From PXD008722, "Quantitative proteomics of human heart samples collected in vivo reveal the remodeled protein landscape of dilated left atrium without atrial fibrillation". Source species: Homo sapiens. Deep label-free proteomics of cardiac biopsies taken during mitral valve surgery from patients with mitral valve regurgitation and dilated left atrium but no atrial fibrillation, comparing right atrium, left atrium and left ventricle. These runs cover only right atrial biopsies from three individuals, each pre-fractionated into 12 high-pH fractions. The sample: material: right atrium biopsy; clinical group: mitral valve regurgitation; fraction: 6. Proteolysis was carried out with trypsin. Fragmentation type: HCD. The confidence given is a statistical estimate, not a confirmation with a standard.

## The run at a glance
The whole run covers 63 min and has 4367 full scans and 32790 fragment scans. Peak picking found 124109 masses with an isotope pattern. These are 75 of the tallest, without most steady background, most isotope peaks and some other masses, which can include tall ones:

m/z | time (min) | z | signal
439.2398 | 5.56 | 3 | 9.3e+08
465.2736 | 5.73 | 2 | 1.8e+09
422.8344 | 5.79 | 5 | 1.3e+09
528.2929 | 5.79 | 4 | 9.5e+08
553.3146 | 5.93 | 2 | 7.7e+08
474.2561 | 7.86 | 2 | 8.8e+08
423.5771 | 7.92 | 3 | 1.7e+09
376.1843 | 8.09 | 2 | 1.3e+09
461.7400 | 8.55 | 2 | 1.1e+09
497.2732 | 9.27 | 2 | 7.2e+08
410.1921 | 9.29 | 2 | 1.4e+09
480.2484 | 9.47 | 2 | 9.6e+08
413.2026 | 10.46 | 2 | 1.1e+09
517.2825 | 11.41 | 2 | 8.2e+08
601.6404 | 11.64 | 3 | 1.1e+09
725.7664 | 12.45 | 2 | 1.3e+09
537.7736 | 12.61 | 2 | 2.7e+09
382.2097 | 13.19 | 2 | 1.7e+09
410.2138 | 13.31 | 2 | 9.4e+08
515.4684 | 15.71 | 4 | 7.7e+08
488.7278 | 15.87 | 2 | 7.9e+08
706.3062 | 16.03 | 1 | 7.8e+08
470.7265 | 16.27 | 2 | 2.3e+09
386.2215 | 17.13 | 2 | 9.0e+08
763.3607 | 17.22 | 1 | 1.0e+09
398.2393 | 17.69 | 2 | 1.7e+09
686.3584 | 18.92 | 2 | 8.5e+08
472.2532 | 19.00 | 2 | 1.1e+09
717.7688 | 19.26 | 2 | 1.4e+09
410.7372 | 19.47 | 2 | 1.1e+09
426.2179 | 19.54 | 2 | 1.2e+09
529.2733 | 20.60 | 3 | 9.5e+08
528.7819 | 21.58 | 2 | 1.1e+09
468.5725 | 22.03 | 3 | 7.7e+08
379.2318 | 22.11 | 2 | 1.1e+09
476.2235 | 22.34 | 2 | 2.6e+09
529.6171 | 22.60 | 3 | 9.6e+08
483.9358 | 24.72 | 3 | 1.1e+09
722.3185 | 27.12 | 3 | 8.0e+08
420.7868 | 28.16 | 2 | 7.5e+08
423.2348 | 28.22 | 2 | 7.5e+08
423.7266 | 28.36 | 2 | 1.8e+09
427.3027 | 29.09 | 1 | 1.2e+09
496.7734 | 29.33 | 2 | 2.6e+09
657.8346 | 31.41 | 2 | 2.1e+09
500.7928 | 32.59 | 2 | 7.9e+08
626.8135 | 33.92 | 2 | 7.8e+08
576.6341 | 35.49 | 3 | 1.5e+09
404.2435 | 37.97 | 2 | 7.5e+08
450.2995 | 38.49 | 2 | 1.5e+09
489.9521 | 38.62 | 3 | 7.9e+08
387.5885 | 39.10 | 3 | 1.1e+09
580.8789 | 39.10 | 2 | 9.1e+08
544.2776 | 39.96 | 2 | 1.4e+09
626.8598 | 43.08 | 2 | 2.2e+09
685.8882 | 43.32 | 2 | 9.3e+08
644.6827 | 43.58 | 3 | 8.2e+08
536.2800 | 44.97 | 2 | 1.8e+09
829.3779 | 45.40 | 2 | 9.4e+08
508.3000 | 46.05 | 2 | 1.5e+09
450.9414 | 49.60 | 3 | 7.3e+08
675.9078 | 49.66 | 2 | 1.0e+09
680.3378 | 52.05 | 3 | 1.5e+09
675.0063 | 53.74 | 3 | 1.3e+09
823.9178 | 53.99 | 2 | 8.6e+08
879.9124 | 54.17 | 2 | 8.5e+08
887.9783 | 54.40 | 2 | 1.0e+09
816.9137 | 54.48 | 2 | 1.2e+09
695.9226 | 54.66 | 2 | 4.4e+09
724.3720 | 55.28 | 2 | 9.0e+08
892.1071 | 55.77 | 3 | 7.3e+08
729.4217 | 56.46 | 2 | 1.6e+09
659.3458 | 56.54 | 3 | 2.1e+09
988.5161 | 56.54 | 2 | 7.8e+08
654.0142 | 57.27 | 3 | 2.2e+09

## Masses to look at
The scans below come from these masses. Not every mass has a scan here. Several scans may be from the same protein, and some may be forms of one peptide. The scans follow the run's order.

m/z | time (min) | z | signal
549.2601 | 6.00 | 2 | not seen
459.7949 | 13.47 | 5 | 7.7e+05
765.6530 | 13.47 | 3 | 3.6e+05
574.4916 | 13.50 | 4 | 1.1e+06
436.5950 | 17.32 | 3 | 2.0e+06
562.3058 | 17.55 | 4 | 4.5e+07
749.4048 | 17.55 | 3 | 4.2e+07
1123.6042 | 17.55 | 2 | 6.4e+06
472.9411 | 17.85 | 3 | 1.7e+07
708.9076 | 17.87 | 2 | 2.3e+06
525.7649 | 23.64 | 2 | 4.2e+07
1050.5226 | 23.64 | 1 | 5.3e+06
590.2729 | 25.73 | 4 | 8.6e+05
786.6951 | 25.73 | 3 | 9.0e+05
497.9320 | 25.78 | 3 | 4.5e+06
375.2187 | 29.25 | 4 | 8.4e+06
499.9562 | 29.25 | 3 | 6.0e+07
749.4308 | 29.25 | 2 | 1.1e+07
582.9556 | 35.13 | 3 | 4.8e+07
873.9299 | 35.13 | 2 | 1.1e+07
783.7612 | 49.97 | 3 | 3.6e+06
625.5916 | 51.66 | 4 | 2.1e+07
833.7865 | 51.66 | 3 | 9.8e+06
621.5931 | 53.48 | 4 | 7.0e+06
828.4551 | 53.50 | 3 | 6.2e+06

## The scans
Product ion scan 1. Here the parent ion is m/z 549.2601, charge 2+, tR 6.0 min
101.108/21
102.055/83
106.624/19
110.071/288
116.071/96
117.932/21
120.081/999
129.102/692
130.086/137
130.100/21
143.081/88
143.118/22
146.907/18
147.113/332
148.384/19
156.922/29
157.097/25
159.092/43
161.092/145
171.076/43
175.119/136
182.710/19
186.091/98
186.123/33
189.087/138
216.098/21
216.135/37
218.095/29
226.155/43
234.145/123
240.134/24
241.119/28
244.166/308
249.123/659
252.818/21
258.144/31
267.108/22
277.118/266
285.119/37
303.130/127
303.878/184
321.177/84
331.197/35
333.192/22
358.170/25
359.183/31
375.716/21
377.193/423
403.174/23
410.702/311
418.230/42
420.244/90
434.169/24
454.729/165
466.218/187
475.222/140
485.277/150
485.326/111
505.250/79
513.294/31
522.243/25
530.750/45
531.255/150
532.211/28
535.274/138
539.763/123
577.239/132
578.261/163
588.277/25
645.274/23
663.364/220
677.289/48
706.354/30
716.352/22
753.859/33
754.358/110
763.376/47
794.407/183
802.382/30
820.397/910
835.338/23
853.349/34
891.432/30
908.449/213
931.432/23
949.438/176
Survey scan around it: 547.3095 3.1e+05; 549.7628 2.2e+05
Shortlist:
- FEGGKC(cam)SSPK via the M+1 peak (confidence 99%)
From: Fibrillin-1 (FBN1, P35555)
Labelled peaks: 101.11 imm K, 102.06 imm E, 120.08 imm F, 129.10 y1-H2O, 130.09 y1-NH3, 147.11 y1, 186.12 int(GK), 226.16 y2-H2O, 244.17 y2, 249.12 a2, 277.12 b2, 331.20 y3, 403.17 int(GGKC(cam)), 410.70 y8^2+, 418.23 y4, 466.22 y9-H2O^2+, 475.22 y9^2+, 578.26 y5, 706.35 y6, 763.38 y7, 802.38 y8-H2O, 820.40 y8, 835.34 b8-H2O, 853.35 b8, 931.43 y9-H2O, 949.44 y9

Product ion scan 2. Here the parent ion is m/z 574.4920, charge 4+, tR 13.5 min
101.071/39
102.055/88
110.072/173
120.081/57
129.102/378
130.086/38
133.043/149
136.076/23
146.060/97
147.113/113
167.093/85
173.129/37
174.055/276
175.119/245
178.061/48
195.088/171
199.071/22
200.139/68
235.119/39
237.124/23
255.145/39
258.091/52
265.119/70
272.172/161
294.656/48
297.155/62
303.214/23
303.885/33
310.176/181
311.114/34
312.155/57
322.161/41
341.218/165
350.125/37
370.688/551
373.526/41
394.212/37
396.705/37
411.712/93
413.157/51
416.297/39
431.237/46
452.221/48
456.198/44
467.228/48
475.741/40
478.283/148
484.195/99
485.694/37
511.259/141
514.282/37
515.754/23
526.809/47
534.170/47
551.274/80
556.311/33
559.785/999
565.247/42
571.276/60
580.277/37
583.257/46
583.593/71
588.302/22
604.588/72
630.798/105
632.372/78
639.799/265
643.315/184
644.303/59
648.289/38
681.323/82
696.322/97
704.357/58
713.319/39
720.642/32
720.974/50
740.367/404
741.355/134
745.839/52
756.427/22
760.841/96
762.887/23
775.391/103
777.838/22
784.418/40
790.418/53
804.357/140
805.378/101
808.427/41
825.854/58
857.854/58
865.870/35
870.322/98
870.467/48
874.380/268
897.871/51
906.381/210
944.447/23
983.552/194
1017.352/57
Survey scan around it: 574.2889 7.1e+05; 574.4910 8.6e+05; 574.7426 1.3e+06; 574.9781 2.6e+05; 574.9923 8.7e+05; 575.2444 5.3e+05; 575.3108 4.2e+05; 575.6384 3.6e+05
Shortlist:
- AW(diox)GHPC(cam)EM(ox)C(cam)PAQPHPC(cam)RR (confidence 85%)
From: Fibrillin-1 (FBN1, P35555)
Labelled peaks: 101.07 imm Q, 102.06 imm E, 110.07 imm H, 133.04 imm C(cam), 175.12 y1, 294.66 y4^2+, 297.16 int(PAQ), 373.53 y9^3+, 411.71 y6^2+, 413.16 int(W(diox)GH), 456.20 a4, 467.23 y7-NH3^2+, 475.74 y7^2+, 484.20 b4, 511.26 y8^2+, 534.17 int(PC(cam)EM(ox)), 551.27 y9-NH3^2+, 559.79 y9^2+, 571.28 y4-NH3, 588.30 y4, 604.59 y14^3+, 639.80 y10^2+, 681.32 y11-CH4SO^2+, 713.32 y11^2+, 745.84 y12-CH4SO^2+, 777.84 y12^2+, 825.85 y13-CH4SO^2+, 857.85 y13^2+, 870.32 b7, 874.38 y14-CH4SO^2+, 897.87 y14-NH3^2+, 906.38 y14^2+, 1017.35 b8

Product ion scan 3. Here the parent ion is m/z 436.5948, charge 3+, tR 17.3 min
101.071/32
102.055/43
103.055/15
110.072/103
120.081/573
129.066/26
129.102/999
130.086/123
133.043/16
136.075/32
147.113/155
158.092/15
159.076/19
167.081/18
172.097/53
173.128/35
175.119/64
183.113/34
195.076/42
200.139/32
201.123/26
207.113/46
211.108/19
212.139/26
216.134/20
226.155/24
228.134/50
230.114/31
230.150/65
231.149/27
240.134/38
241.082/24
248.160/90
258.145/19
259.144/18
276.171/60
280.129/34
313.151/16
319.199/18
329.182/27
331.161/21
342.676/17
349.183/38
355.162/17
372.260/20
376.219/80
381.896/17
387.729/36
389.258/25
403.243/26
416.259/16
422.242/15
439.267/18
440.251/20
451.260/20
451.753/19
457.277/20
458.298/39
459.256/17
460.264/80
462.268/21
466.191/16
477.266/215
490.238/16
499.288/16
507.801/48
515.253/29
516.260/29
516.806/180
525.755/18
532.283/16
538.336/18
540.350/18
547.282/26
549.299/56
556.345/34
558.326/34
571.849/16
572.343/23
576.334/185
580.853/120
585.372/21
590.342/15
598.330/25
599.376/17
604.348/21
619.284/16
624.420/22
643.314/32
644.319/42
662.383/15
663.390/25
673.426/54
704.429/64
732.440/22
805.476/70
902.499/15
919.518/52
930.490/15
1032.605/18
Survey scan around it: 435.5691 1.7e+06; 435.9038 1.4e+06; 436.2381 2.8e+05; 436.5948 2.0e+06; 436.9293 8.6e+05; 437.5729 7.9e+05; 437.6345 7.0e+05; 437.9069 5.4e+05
Shortlist:
- FKLNTKVTGATK (confidence 99%)
From: Dihydrolipoyl dehydrogenase, mitochondrial (DLD, P09622)
Labelled peaks: 101.07 int(GA-CO), 120.08 imm F, 129.07 int(GA), 129.10 y1-H2O, 130.09 y1-NH3, 147.11 y1, 159.08 int(TG), 173.13 int(VT-CO), 183.11 int(VT-H2O), 200.14 int(LN-CO), 201.12 int(VT), 228.13 int(LN), 230.11 int(TGA), 230.15 y2-H2O, 240.13 int(VTG-H2O), 248.16 y2, 258.15 int(VTG), 259.14 b2-NH3, 276.17 b2, 319.20 y3, 329.18 int(LNT), 331.16 int(TGAT), 376.22 y4, 389.26 b3, 403.24 y8^2+, 416.26 b7^2+, 451.26 y9-H2O^2+, 451.75 y9-NH3^2+, 457.28 int(KLNT), 459.26 y5-H2O, 460.26 y9^2+, 477.27 y5, 507.80 y10-H2O^2+, 516.81 y10^2+, 558.33 y6-H2O, 571.85 y11-H2O^2+, 572.34 y11-NH3^2+, 576.33 y6, 580.85 y11^2+, 604.35 b5, 704.43 y7, 732.44 b6, 805.48 y8, 902.50 y9-NH3, 919.52 y9, 1032.61 y10

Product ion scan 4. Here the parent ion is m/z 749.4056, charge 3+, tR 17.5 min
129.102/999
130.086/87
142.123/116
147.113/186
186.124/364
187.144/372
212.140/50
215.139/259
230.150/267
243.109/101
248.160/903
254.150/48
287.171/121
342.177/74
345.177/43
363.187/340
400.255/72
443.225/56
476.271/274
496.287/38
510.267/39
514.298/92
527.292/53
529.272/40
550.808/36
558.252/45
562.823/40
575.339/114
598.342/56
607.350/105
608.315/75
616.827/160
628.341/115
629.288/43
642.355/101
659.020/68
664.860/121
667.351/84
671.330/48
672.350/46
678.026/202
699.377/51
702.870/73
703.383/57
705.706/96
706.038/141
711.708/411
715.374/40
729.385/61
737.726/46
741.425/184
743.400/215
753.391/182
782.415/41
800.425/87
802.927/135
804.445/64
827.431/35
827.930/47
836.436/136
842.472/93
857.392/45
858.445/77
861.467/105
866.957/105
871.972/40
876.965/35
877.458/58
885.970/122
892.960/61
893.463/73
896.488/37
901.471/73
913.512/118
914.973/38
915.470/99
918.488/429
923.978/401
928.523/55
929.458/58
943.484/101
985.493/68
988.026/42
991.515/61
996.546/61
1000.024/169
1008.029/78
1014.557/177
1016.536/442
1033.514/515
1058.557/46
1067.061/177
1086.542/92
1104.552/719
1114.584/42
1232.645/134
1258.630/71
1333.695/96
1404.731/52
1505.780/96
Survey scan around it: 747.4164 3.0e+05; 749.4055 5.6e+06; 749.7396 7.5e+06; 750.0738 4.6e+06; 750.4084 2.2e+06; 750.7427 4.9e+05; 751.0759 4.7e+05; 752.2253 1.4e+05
Shortlist:
- ITGKNQVTATKADGGTQVIDTK (confidence 99%)
From: Dihydrolipoyl dehydrogenase, mitochondrial (DLD, P09622)
Labelled peaks: 129.10 y1-H2O, 130.09 y1-NH3, 147.11 y1, 186.12 int(GK), 187.14 a2, 215.14 b2, 230.15 y2-H2O, 243.11 int(NQ), 248.16 y2, 254.15 b3-H2O, 287.17 int(TGK), 342.18 int(NQV), 345.18 y3-H2O, 363.19 y3, 400.26 b4, 443.23 int(NQVT), 476.27 y4, 496.29 b5-H2O, 514.30 b5, 562.82 b11-H2O^2+, 575.34 y5, 598.34 b12-H2O^2+, 607.35 b12^2+, 608.32 y12-NH3^2+, 616.83 y12^2+, 642.36 b6, 659.02 y19^3+, 664.86 b13^2+, 667.35 y13^2+, 678.03 y20^3+, 702.87 y14^2+, 711.71 y21^3+, 741.43 b7, 743.40 prec-H2O^3+, 753.39 y15^2+, 802.93 y16^2+, 804.45 y7, 827.43 b17-H2O^2+, 827.93 b17-NH3^2+, 836.44 b17^2+, 842.47 b8, 858.45 y17-NH3^2+, 861.47 y8, 866.96 y17^2+, 876.97 b18-H2O^2+, 877.46 b18-NH3^2+, 885.97 b18^2+, 896.49 b9-NH3, 913.51 b9, 914.97 y18-H2O^2+, 915.47 y18-NH3^2+, 918.49 y9, 923.98 y18^2+, 988.03 y19^2+, 991.52 b20-NH3^2+, 996.55 b10-H2O, 1000.02 b20^2+, 1008.03 y20-NH3^2+, 1014.56 b10, 1016.54 y20^2+, 1033.51 y10, 1067.06 y21^2+, 1086.54 y11-H2O, 1104.55 y11, 1232.65 y12, 1333.70 y13, 1404.73 y14, 1505.78 y15

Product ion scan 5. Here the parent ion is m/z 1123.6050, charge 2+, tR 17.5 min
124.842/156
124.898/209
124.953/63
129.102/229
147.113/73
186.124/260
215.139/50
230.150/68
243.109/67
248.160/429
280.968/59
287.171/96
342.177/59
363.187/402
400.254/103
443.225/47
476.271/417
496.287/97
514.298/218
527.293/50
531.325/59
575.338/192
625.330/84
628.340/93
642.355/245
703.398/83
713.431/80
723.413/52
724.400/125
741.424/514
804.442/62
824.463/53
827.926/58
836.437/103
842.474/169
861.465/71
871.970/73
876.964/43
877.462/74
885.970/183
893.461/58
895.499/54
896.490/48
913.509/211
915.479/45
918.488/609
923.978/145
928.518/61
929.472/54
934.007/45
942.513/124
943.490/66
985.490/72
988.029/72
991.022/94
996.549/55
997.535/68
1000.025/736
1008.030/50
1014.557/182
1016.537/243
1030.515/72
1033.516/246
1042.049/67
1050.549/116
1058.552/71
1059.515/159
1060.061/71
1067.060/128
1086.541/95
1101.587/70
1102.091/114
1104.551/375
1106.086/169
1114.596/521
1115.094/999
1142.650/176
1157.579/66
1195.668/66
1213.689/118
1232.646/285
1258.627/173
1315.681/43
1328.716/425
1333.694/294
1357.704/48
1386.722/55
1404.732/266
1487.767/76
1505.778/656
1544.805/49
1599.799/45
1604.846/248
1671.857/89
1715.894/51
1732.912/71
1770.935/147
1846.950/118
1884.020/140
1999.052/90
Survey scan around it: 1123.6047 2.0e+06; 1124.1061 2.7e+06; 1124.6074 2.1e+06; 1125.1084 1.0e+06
Same neutral mass as scan 4, in a different charge state and at about the same time. Recurring here: scan 4's y12, y13, y14, y15, y18^2+, y19^2+, y20^2+ and y21^2+.
Shortlist:
- ITGKNQVTATKADGGTQVIDTK (confidence 99%)
From: Dihydrolipoyl dehydrogenase, mitochondrial (DLD, P09622)
Labelled peaks: 129.10 y1-H2O, 147.11 y1, 186.12 int(GK), 215.14 b2, 230.15 y2-H2O, 243.11 int(NQ), 248.16 y2, 287.17 int(TGK), 342.18 int(NQV), 363.19 y3, 400.25 b4, 443.23 int(NQVT), 476.27 y4, 496.29 b5-H2O, 514.30 b5, 575.34 y5, 625.33 b6-NH3, 642.36 b6, 703.40 y6, 713.43 a7, 723.41 b7-H2O, 724.40 b7-NH3, 741.42 b7, 804.44 y7, 824.46 b8-H2O, 827.93 b17-NH3^2+, 836.44 b17^2+, 842.47 b8, 861.47 y8, 876.96 b18-H2O^2+, 877.46 b18-NH3^2+, 885.97 b18^2+, 895.50 b9-H2O, 896.49 b9-NH3, 913.51 b9, 918.49 y9, 923.98 y18^2+, 934.01 b19-NH3^2+, 942.51 b19^2+, 988.03 y19^2+, 991.02 b20-H2O^2+, 996.55 b10-H2O, 997.54 b10-NH3, 1000.03 b20^2+, 1008.03 y20-NH3^2+, 1014.56 b10, 1016.54 y20^2+, 1033.52 y10, 1050.55 b21^2+, 1058.55 y21-NH3^2+, 1067.06 y21^2+, 1086.54 y11-H2O, 1104.55 y11, 1114.60 prec-H2O^2+, 1115.09 prec-NH3^2+, 1142.65 b11, 1195.67 b12-H2O, 1213.69 b12, 1232.65 y12, 1315.68 y13-H2O, 1328.72 b13, 1333.69 y13, 1386.72 y14-H2O, 1404.73 y14, 1487.77 y15-H2O, 1505.78 y15, 1604.85 y16, 1671.86 b17, 1732.91 y17, 1770.94 b18, 1846.95 y18, 1884.02 b19, 1999.05 b20

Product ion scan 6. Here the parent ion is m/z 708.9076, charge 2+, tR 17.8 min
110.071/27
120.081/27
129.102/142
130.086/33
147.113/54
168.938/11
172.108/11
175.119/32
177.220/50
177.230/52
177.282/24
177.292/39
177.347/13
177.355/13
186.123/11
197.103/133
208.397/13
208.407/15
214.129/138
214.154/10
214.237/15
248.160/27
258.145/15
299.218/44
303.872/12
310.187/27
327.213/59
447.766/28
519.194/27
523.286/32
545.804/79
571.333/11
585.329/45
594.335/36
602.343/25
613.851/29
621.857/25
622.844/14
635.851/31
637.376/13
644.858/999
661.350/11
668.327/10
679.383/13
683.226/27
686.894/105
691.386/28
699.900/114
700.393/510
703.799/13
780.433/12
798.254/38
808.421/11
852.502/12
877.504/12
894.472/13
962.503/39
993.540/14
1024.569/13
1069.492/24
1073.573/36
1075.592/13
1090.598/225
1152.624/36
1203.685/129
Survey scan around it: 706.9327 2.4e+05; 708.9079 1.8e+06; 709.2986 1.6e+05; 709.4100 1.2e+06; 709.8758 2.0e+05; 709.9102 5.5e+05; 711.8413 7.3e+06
Shortlist:
- GRIPVNTRFQTK (confidence 99%)
From: Dihydrolipoyl dehydrogenase, mitochondrial (DLD, P09622)
Labelled peaks: 120.08 imm F, 129.10 y1-H2O, 130.09 y1-NH3, 147.11 y1, 197.10 b2-NH3, 214.13 b2, 248.16 y2, 299.22 a3, 310.19 b3-NH3, 327.21 b3, 447.77 b8^2+, 523.29 y4, 545.80 y9^2+, 585.33 b10^2+, 602.34 y10^2+, 635.85 b11^2+, 637.38 b6, 679.38 y5, 699.90 prec-H2O^2+, 700.39 prec-NH3^2+, 780.43 y6, 877.50 b8-NH3, 894.47 y7, 993.54 y8, 1024.57 b9-NH3, 1073.57 y9-NH3, 1090.60 y9, 1152.62 b10-NH3, 1203.69 y10

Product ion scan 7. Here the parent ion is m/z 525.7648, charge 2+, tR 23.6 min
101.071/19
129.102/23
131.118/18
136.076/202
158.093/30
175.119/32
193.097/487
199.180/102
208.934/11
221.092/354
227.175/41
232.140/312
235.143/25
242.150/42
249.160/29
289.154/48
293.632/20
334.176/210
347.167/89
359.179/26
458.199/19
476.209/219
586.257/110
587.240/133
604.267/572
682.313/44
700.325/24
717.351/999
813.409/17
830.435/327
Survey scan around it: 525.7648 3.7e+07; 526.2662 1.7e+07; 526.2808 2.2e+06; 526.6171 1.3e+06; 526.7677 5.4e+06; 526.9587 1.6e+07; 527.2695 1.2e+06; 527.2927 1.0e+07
Shortlist:
- GYILQEDGR (confidence 99%)
From: Fibrillin-1 (FBN1, P35555)
Labelled peaks: 101.07 imm Q, 136.08 imm Y, 158.09 y1-NH3, 175.12 y1, 193.10 a2, 199.18 int(IL-CO), 221.09 b2, 227.18 int(IL), 232.14 y2, 242.15 int(LQ), 293.63 y5-H2O^2+, 334.18 b3, 347.17 y3, 359.18 y6^2+, 458.20 y4-H2O, 476.21 y4, 586.26 y5-H2O, 587.24 y5-NH3, 604.27 y5, 700.33 y6-NH3, 717.35 y6, 813.41 y7-NH3, 830.44 y7

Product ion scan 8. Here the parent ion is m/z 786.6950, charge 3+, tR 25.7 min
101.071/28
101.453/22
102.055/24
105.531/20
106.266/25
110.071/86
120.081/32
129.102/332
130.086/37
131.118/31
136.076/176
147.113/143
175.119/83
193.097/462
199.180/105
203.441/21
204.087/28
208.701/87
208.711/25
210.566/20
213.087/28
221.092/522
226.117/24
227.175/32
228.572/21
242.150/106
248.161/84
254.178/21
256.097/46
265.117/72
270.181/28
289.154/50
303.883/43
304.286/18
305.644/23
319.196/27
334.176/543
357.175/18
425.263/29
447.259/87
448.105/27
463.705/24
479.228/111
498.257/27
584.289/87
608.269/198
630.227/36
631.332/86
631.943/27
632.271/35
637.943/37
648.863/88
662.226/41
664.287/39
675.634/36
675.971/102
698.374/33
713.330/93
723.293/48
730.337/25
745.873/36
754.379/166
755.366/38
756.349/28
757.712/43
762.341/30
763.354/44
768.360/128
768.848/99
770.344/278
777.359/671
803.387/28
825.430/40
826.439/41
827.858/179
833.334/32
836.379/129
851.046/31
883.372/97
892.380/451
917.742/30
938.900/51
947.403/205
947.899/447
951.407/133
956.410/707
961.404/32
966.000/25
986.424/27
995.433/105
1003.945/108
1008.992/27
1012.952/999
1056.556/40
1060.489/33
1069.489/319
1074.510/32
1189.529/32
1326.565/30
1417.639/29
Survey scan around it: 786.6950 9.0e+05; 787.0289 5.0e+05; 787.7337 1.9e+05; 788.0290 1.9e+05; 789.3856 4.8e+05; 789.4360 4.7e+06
Against scan 7, the neutral mass is about 1307.55 Da heavier. Shared peaks include that scan's b2 and b3. Shifted by that mass, divided by the ion's charge: that scan's y6^2+ to 1012.95 (y17^2+ here).
Shortlist:
- GYILQEDGRSC(cam)KDLDEC(cam)ATK (confidence 99%)
From: Fibrillin-1 (FBN1, P35555)
Labelled peaks: 101.07 imm Q, 102.06 imm E, 129.10 y1-H2O, 130.09 y1-NH3, 136.08 imm Y, 147.11 y1, 193.10 a2, 199.18 int(IL-CO), 221.09 b2, 227.18 int(IL), 242.15 int(LQ), 248.16 y2, 319.20 y3, 334.18 b3, 447.26 b4, 479.23 y4, 608.27 y5, 675.63 y17^3+, 713.33 y18^3+, 723.29 y6, 770.34 y13^2+, 827.86 y14^2+, 836.38 y7, 883.37 y15-H2O^2+, 892.38 y15^2+, 947.40 y16-H2O^2+, 947.90 y16-NH3^2+, 951.41 y8, 956.41 y16^2+, 1003.95 y17-H2O^2+, 1012.95 y17^2+, 1060.49 y18-H2O^2+, 1069.49 y18^2+, 1326.57 y11

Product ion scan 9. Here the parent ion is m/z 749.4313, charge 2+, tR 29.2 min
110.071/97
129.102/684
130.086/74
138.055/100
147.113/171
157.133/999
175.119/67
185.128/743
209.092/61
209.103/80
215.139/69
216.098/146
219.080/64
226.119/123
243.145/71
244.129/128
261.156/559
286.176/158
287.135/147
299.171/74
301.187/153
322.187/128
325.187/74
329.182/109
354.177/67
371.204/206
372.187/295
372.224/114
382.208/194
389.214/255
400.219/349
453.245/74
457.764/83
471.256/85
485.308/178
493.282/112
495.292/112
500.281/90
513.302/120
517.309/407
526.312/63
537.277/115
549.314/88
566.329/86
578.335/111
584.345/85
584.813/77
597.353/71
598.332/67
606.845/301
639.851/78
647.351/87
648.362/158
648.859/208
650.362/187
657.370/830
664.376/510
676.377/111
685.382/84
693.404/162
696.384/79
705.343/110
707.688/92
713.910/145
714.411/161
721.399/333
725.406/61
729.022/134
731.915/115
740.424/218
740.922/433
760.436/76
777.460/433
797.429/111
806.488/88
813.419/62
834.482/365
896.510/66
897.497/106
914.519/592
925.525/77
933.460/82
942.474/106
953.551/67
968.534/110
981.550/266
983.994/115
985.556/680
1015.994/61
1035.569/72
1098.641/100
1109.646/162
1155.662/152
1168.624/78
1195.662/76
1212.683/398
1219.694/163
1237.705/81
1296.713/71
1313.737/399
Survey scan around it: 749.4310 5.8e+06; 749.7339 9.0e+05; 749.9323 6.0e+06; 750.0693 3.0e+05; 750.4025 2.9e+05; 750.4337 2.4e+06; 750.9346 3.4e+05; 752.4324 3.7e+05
Shortlist:
- ALTGGIAHLFKQNK (confidence 99%)
From: Dihydrolipoyl dehydrogenase, mitochondrial (DLD, P09622)
Labelled peaks: 110.07 imm H, 129.10 y1-H2O, 130.09 y1-NH3, 147.11 y1, 157.13 a2, 185.13 b2, 209.10 int(AH), 215.14 int(LT), 216.10 int(TGG), 243.15 y2-H2O, 244.13 y2-NH3, 261.16 y2, 286.18 b3, 299.17 int(GGIA), 322.19 int(IAH), 325.19 b4-H2O, 329.18 int(LTGG), 371.20 y3-H2O, 372.19 y3-NH3, 372.22 a5, 382.21 b5-H2O, 389.21 y3, 400.22 b5, 457.76 y7^2+, 485.31 a6, 493.28 y8^2+, 495.29 b6-H2O, 500.28 y4-NH3, 513.30 b6, 517.31 y4, 526.31 int(HLFK), 566.33 b7-H2O, 578.34 y10^2+, 584.35 b7, 598.33 y11-NH3^2+, 606.85 y11^2+, 647.35 y5-NH3, 648.36 y12-H2O^2+, 648.86 y12-NH3^2+, 657.37 y12^2+, 664.38 y5, 676.38 b13^2+, 693.40 a8, 713.91 y13^2+, 714.41 y13^2+ isotope, 721.40 b8, 740.42 prec-H2O^2+, 740.92 prec-NH3^2+, 760.44 y6-NH3, 777.46 y6, 806.49 a9, 834.48 b9, 897.50 y7-NH3, 914.52 y7, 953.55 a10, 968.53 y8-NH3, 981.55 b10, 985.56 y8, 1098.64 y9, 1109.65 b11, 1155.66 y10, 1195.66 y11-NH3, 1212.68 y11, 1219.69 b12-H2O, 1237.71 b12, 1296.71 y12-NH3, 1313.74 y12

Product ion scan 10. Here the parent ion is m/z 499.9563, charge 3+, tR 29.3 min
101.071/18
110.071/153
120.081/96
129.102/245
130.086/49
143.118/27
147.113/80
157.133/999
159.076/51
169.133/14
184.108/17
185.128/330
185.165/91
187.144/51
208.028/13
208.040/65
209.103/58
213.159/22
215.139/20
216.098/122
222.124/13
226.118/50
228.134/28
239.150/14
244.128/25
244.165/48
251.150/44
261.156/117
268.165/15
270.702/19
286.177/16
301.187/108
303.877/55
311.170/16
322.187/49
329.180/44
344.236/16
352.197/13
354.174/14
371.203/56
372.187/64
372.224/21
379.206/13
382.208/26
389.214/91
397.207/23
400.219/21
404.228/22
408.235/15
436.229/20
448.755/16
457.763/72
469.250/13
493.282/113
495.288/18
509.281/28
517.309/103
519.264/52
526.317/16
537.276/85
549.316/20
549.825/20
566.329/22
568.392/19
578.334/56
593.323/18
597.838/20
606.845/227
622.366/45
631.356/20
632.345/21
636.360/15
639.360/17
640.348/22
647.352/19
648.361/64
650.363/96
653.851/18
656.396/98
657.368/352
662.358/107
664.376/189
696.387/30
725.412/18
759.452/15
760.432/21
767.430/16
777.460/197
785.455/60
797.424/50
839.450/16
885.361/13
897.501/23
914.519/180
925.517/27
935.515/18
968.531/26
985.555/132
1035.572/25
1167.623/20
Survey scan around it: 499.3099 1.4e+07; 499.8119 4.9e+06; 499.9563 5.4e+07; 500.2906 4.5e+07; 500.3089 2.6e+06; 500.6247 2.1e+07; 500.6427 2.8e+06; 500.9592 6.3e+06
The same neutral mass as scan 9, at another charge and at about the same time. The peaks in common include that scan's y6, y7, y7^2+, y8, y8^2+, y10^2+, y11^2+ and y12^2+.
Shortlist:
- ALTGGIAHLFKQNK (confidence 99%)
From: Dihydrolipoyl dehydrogenase, mitochondrial (DLD, P09622)
Labelled peaks: 101.07 imm Q, 110.07 imm H, 120.08 imm F, 129.10 y1-H2O, 130.09 y1-NH3, 147.11 y1, 157.13 a2, 159.08 int(TG), 185.13 b2, 187.14 int(LT-CO), 209.10 int(AH), 215.14 int(LT), 216.10 int(TGG), 228.13 int(GGI), 244.13 y2-NH3, 251.15 int(HL), 261.16 y2, 268.17 b3-H2O, 286.18 b3, 322.19 int(IAH), 329.18 int(LTGG), 352.20 b8-H2O^2+, 371.20 y3-H2O, 372.19 y3-NH3, 372.22 a5, 379.21 int(GIAH), 382.21 b5-H2O, 389.21 y3, 400.22 b5, 404.23 int(FKQ), 457.76 y7^2+, 493.28 y8^2+, 495.29 b6-H2O, 517.31 y4, 549.83 y9^2+, 566.33 b7-H2O, 578.33 y10^2+, 606.85 y11^2+, 647.35 y5-NH3, 648.36 y12-H2O^2+, 657.37 y12^2+, 664.38 y5, 760.43 y6-NH3, 777.46 y6, 897.50 y7-NH3, 914.52 y7, 968.53 y8-NH3, 985.56 y8

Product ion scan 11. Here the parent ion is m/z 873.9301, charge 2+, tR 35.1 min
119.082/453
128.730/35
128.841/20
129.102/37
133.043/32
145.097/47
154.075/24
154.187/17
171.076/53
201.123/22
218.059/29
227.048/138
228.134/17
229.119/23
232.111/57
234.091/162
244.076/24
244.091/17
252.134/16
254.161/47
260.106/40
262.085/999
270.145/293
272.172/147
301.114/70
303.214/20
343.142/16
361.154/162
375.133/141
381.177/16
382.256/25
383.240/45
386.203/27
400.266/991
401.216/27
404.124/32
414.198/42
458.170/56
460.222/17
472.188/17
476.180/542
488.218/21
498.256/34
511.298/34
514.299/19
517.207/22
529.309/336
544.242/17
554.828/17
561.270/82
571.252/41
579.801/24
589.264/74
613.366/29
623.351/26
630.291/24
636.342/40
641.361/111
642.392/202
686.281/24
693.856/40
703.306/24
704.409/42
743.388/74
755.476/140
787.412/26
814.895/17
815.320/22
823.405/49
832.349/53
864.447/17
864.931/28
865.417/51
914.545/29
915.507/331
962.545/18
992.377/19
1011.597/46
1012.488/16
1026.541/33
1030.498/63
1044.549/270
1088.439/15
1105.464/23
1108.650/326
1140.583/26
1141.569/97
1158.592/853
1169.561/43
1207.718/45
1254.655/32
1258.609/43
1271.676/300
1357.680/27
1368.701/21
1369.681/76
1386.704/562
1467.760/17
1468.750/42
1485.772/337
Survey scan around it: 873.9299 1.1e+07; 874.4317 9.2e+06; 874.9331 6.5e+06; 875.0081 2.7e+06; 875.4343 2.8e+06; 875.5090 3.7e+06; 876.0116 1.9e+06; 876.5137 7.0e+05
Shortlist:
- TC(cam)VDINEC(cam)LLEPRK (confidence 99%)
From: Fibrillin-1 (FBN1, P35555)
Labelled peaks: 129.10 y1-H2O, 133.04 imm C(cam), 201.12 int(DI-CO), 228.13 int(IN), 229.12 int(DI), 232.11 int(C(cam)V-CO), 234.09 a2, 244.08 b2-H2O, 244.09 int(NE), 254.16 int(PR), 260.11 int(C(cam)V), 262.09 b2, 303.21 y2, 343.14 b3-H2O, 361.15 b3, 375.13 int(C(cam)VD), 382.26 y3-H2O, 383.24 y3-NH3, 400.27 y3, 404.12 int(NEC(cam)), 458.17 b4-H2O, 476.18 b4, 488.22 int(C(cam)VDI), 511.30 y4-H2O, 517.21 int(INEC(cam)), 529.31 y4, 561.27 a5, 571.25 b5-H2O, 579.80 y9^2+, 589.26 b5, 636.34 y10^2+, 642.39 y5, 686.28 b6-NH3, 693.86 y11^2+, 703.31 b6, 743.39 y12^2+, 755.48 y6, 814.90 y13-NH3^2+, 815.32 b7-NH3, 823.41 y13^2+, 832.35 b7, 864.93 prec-H2O^2+, 865.42 prec-NH3^2+, 915.51 y7, 992.38 b8, 1026.54 y8-H2O, 1044.55 y8, 1088.44 b9-NH3, 1105.46 b9, 1140.58 y9-H2O, 1141.57 y9-NH3, 1158.59 y9, 1254.66 y10-NH3, 1271.68 y10, 1368.70 y11-H2O, 1369.68 y11-NH3, 1386.70 y11, 1467.76 y12-H2O, 1468.75 y12-NH3, 1485.77 y12

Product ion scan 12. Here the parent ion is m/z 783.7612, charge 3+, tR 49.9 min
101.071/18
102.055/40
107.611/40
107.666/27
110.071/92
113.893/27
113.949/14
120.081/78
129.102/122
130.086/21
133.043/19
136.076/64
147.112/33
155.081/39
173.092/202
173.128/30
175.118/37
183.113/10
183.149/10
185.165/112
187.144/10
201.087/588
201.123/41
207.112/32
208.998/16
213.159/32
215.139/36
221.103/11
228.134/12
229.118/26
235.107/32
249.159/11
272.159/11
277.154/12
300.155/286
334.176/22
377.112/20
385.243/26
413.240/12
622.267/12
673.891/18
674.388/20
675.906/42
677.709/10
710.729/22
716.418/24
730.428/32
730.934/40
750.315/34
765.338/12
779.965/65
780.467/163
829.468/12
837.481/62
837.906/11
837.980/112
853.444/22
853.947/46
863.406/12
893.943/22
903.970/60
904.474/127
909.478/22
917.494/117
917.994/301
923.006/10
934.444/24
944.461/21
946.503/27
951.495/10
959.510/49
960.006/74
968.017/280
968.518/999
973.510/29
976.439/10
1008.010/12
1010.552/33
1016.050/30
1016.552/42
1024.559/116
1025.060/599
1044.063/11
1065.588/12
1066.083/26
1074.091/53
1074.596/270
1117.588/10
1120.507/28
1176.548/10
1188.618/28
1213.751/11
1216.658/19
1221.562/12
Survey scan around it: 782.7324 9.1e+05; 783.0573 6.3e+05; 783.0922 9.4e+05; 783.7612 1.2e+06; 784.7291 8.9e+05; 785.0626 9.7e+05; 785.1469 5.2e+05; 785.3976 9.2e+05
Shortlist:
- AEVITC(cam)DVLLVC(cam)IGRRPFTK via the M+2 peak (confidence 90%)
From: Dihydrolipoyl dehydrogenase, mitochondrial (DLD, P09622)
Labelled peaks: 102.06 imm E, 120.08 imm F, 129.10 y1-H2O, 130.09 y1-NH3, 133.04 imm C(cam), 147.11 y1, 173.09 a2, 185.17 int(VI-CO), 187.14 int(IT-CO), 201.09 b2, 201.12 int(EV-CO), 213.16 int(VI), 215.14 int(IT), 229.12 int(EV), 272.16 a3, 300.16 b3, 377.11 int(TC(cam)D), 385.24 a4, 413.24 b4, 673.89 y11^2+, 674.39 y11^2+ isotope, 730.43 y12^2+, 730.93 y12^2+ isotope, 779.97 y13^2+, 780.47 y13^2+ isotope, 837.48 y14^2+, 837.98 y14^2+ isotope, 917.49 y15^2+, 917.99 y15^2+ isotope, 959.51 y16-NH3^2+, 960.01 y16-NH3^2+ isotope, 968.02 y16^2+, 968.52 b17-NH3^2+, 1016.05 y17-NH3^2+, 1016.55 y17-NH3^2+ isotope, 1024.56 y17^2+, 1025.06 y17^2+ isotope, 1065.59 y18-NH3^2+, 1066.08 y18-NH3^2+ isotope, 1074.09 y18^2+, 1074.60 y18^2+ isotope, 1117.59 y9-NH3, 1216.66 y10-NH3

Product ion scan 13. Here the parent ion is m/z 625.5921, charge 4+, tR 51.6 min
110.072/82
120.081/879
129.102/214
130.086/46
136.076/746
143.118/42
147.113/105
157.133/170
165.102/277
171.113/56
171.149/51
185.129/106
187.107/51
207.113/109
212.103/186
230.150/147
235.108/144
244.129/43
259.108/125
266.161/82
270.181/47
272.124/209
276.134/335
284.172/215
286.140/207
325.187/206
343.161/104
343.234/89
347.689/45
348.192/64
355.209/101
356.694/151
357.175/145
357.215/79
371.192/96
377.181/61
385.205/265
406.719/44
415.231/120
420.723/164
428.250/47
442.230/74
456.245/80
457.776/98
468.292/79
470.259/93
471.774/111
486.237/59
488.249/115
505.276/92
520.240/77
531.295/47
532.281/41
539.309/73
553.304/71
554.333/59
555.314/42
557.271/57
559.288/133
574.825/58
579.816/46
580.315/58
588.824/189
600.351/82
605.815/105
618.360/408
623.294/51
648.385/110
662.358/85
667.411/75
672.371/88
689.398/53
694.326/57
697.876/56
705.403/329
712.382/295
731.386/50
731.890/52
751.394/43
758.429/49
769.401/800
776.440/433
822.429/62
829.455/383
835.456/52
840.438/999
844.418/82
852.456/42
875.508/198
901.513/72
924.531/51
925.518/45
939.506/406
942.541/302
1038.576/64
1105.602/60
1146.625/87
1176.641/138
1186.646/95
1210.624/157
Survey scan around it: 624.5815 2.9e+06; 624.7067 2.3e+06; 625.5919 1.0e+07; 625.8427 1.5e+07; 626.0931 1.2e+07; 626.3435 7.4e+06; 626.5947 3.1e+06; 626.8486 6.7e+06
Shortlist:
- FQTKIPNIYAIGDVVAGPM(ox)LAHK (confidence 99%)
From: Dihydrolipoyl dehydrogenase, mitochondrial (DLD, P09622)
Labelled peaks: 110.07 imm H, 120.08 imm F, 129.10 y1-H2O, 130.09 y1-NH3, 136.08 imm Y, 143.12 int(IG-CO), 147.11 y1, 157.13 int(AI-CO), 171.11 int(IG), 185.13 int(AI), 207.11 int(YA-CO), 212.10 int(PN), 230.15 int(TK), 235.11 int(YA), 259.11 b2-NH3, 266.16 y2-H2O, 270.18 int(VVA), 272.12 int(GDV), 276.13 b2, 284.17 y2, 286.14 int(IGD), 325.19 int(IPN), 343.23 int(TKI), 348.19 int(IYA), 355.21 y3, 356.69 y6^2+, 357.18 int(AIGD), 371.19 int(GDVV), 377.18 b3, 385.21 y7^2+, 406.72 b7-NH3^2+, 415.23 b7^2+, 420.72 y8^2+, 468.29 y4, 470.26 y9^2+, 471.77 b8^2+, 488.25 b4-NH3, 505.28 b4, 553.30 b9^2+, 559.29 int(PNIYA), 579.82 b10-H2O^2+, 580.32 b10-NH3^2+, 588.82 b10^2+, 600.35 b5-H2O, 605.82 y12^2+, 618.36 b5, 648.39 y6-CH4SO, 662.36 y13^2+, 672.37 int(PNIYAI), 697.88 y14^2+, 705.40 y7-CH4SO, 712.38 y6, 731.39 b13^2+, 731.89 b13^2+ isotope, 769.40 y7, 776.44 y8-CH4SO, 829.46 b7, 840.44 y8, 875.51 y9-CH4SO, 924.53 b8-H2O, 925.52 b8-NH3, 939.51 y9, 942.54 b8, 1038.58 y10, 1105.60 b9, 1146.63 y12-CH4SO, 1176.64 b10, 1210.62 y12

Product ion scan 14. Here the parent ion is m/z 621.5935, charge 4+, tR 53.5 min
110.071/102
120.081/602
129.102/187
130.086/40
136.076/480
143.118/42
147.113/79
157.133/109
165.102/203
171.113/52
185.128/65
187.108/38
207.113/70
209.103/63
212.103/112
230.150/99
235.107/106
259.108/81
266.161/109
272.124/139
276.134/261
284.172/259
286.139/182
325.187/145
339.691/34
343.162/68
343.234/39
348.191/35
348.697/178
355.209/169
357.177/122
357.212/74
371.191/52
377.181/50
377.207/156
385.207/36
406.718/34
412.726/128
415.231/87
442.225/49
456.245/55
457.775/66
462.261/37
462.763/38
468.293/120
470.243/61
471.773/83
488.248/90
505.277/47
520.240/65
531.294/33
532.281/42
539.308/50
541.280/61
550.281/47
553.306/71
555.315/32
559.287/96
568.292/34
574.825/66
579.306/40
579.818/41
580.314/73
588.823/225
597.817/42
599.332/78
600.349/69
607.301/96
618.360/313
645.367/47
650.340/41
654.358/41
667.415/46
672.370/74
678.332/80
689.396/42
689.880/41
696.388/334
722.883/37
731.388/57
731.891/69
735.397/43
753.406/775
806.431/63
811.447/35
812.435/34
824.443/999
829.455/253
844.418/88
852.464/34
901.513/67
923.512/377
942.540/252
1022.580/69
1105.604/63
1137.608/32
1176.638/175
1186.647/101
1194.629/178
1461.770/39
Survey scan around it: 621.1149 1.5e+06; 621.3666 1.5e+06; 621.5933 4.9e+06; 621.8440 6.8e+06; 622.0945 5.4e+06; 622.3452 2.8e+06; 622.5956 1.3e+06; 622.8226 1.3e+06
Against scan 13, the neutral mass is about 15.99 Da lighter. Shared peaks include that scan's b9^2+, b10, b10^2+, b13^2+, y1, y2, y3 and y4. Moved by the same mass, divided by the ion's charge: that scan's y6 to 696.39, y6^2+ to 348.70, y7 to 753.41, y7^2+ to 377.21, y8 to 824.44.
Shortlist:
- FQTKIPNIYAIGDVVAGPMLAHK (confidence 99%)
From: Dihydrolipoyl dehydrogenase, mitochondrial (DLD, P09622)
Labelled peaks: 110.07 imm H, 120.08 imm F, 129.10 y1-H2O, 130.09 y1-NH3, 136.08 imm Y, 143.12 int(IG-CO), 147.11 y1, 157.13 int(AI-CO), 171.11 int(IG), 185.13 int(AI), 207.11 int(YA-CO), 209.10 int(AH), 212.10 int(PN), 230.15 int(TK), 235.11 int(YA), 259.11 b2-NH3, 266.16 y2-H2O, 272.12 int(GDV), 276.13 b2, 284.17 y2, 286.14 int(IGD), 325.19 int(IPN), 343.23 int(TKI), 348.19 int(IYA), 348.70 y6^2+, 355.21 y3, 357.18 int(AIGD), 371.19 int(GDVV), 377.18 b3, 377.21 y7^2+, 385.21 int(IGDV), 406.72 b7-NH3^2+, 412.73 y8^2+, 415.23 b7^2+, 462.26 y9^2+, 462.76 b8-H2O^2+, 468.29 y4, 471.77 b8^2+, 488.25 b4-NH3, 505.28 b4, 550.28 int(PMLAH), 553.31 b9^2+, 559.29 int(PNIYA), 579.82 b10-H2O^2+, 580.31 b10-NH3^2+, 588.82 b10^2+, 597.82 y12^2+, 599.33 y5, 600.35 b5-H2O, 618.36 b5, 645.37 b11^2+, 654.36 y13^2+, 672.37 int(PNIYAI), 689.88 y14^2+, 696.39 y6, 722.88 b13-NH3^2+, 731.39 b13^2+, 731.89 b13^2+ isotope, 753.41 y7, 811.45 b7-H2O, 812.44 b7-NH3, 824.44 y8, 829.46 b7, 923.51 y9, 942.54 b8, 1022.58 y10, 1105.60 b9, 1137.61 y11, 1176.64 b10, 1194.63 y12, 1461.77 b13

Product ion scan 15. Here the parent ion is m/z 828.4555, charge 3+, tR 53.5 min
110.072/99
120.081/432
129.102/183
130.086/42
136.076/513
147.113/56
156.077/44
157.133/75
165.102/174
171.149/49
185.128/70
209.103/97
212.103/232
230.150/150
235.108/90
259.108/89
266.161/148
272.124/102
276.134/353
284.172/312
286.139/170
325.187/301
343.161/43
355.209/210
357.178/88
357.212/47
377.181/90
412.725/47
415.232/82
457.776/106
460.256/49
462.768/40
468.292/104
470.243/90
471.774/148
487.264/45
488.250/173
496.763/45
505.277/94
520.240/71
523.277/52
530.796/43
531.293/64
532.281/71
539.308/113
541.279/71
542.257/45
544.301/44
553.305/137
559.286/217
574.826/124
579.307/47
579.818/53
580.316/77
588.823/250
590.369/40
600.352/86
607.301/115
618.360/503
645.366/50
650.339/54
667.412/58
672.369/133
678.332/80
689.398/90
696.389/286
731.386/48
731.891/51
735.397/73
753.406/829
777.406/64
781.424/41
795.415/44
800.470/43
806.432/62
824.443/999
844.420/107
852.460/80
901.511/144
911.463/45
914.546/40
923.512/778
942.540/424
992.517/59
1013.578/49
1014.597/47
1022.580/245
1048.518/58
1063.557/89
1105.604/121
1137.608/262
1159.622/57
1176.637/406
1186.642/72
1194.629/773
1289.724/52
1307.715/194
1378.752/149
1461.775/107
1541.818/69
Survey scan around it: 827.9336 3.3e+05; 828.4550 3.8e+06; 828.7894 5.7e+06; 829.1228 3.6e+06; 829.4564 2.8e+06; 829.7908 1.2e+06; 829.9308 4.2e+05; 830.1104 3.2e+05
The same neutral mass as scan 14, in a different charge state and at about the same time. Recurring here: that scan's y6, y7, y8, y8^2+, y9, y10, y11 and y12.
Shortlist:
- FQTKIPNIYAIGDVVAGPMLAHK (confidence 99%)
From: Dihydrolipoyl dehydrogenase, mitochondrial (DLD, P09622)
Labelled peaks: 110.07 imm H, 120.08 imm F, 129.10 y1-H2O, 130.09 y1-NH3, 136.08 imm Y, 147.11 y1, 157.13 int(AI-CO), 185.13 int(AI), 209.10 int(AH), 212.10 int(PN), 230.15 int(TK), 235.11 int(YA), 259.11 b2-NH3, 266.16 y2-H2O, 272.12 int(GDV), 276.13 b2, 284.17 y2, 286.14 int(IGD), 325.19 int(IPN), 355.21 y3, 357.18 int(AIGD), 377.18 b3, 412.73 y8^2+, 415.23 b7^2+, 462.77 b8-H2O^2+, 468.29 y4, 471.77 b8^2+, 487.26 b4-H2O, 488.25 b4-NH3, 505.28 b4, 544.30 b9-H2O^2+, 553.31 b9^2+, 559.29 int(PNIYA), 579.82 b10-H2O^2+, 580.32 b10-NH3^2+, 588.82 b10^2+, 590.37 a5, 600.35 b5-H2O, 618.36 b5, 645.37 b11^2+, 672.37 int(PNIYAI), 696.39 y6, 731.39 b13^2+, 731.89 b13^2+ isotope, 753.41 y7, 824.44 y8, 914.55 a8, 923.51 y9, 942.54 b8, 1022.58 y10, 1105.60 b9, 1137.61 y11, 1159.62 b10-NH3, 1176.64 b10, 1194.63 y12, 1289.72 b11, 1307.72 y13, 1378.75 y14, 1461.78 b13, 1541.82 y15

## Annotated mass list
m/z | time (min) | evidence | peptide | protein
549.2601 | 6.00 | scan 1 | FEGGKC(cam)SSPK via the M+1 peak | FBN1
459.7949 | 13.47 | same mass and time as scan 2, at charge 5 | AW(diox)GHPC(cam)EM(ox)C(cam)PAQPHPC(cam)RR | FBN1
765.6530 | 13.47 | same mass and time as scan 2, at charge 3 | AW(diox)GHPC(cam)EM(ox)C(cam)PAQPHPC(cam)RR | FBN1
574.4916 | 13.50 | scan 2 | AW(diox)GHPC(cam)EM(ox)C(cam)PAQPHPC(cam)RR | FBN1
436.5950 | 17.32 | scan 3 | FKLNTKVTGATK | DLD
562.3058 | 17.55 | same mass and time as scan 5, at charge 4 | ITGKNQVTATKADGGTQVIDTK | DLD
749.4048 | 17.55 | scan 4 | ITGKNQVTATKADGGTQVIDTK | DLD
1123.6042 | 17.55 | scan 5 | ITGKNQVTATKADGGTQVIDTK | DLD
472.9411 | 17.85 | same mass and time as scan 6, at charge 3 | GRIPVNTRFQTK | DLD
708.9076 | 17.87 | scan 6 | GRIPVNTRFQTK | DLD
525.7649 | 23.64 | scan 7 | GYILQEDGR | FBN1
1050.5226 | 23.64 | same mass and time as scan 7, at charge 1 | GYILQEDGR | FBN1
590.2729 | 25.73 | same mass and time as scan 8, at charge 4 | GYILQEDGRSC(cam)KDLDEC(cam)ATK | FBN1
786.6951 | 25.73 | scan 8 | GYILQEDGRSC(cam)KDLDEC(cam)ATK | FBN1
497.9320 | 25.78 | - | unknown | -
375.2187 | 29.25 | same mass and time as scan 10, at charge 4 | ALTGGIAHLFKQNK | DLD
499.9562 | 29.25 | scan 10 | ALTGGIAHLFKQNK | DLD
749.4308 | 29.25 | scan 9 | ALTGGIAHLFKQNK | DLD
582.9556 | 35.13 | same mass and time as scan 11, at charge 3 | TC(cam)VDINEC(cam)LLEPRK | FBN1
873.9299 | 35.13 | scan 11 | TC(cam)VDINEC(cam)LLEPRK | FBN1
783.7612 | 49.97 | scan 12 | AEVITC(cam)DVLLVC(cam)IGRRPFTK via the M+2 peak | DLD
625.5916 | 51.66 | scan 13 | FQTKIPNIYAIGDVVAGPM(ox)LAHK | DLD
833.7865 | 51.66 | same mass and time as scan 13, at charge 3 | FQTKIPNIYAIGDVVAGPM(ox)LAHK | DLD
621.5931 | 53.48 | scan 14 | FQTKIPNIYAIGDVVAGPMLAHK | DLD
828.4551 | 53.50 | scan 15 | FQTKIPNIYAIGDVVAGPMLAHK | DLD

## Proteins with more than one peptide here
- Scans 1, 2, 7, 8 and 11: 5 peptides of Fibrillin-1 (FBN1, P35555). These scans cover residues 216-233, 1970-1983, 2065-2074 and 2473-2492 of its 2871 residues.
- Scans 3, 4, 5, 6, 9, 10, 12, 13, 14 and 15: 6 peptides of Dihydrolipoyl dehydrogenase, mitochondrial (DLD, P09622). These scans cover residues 133-146, 156-177, 272-283, 301-320 and 335-365 of its 509 residues.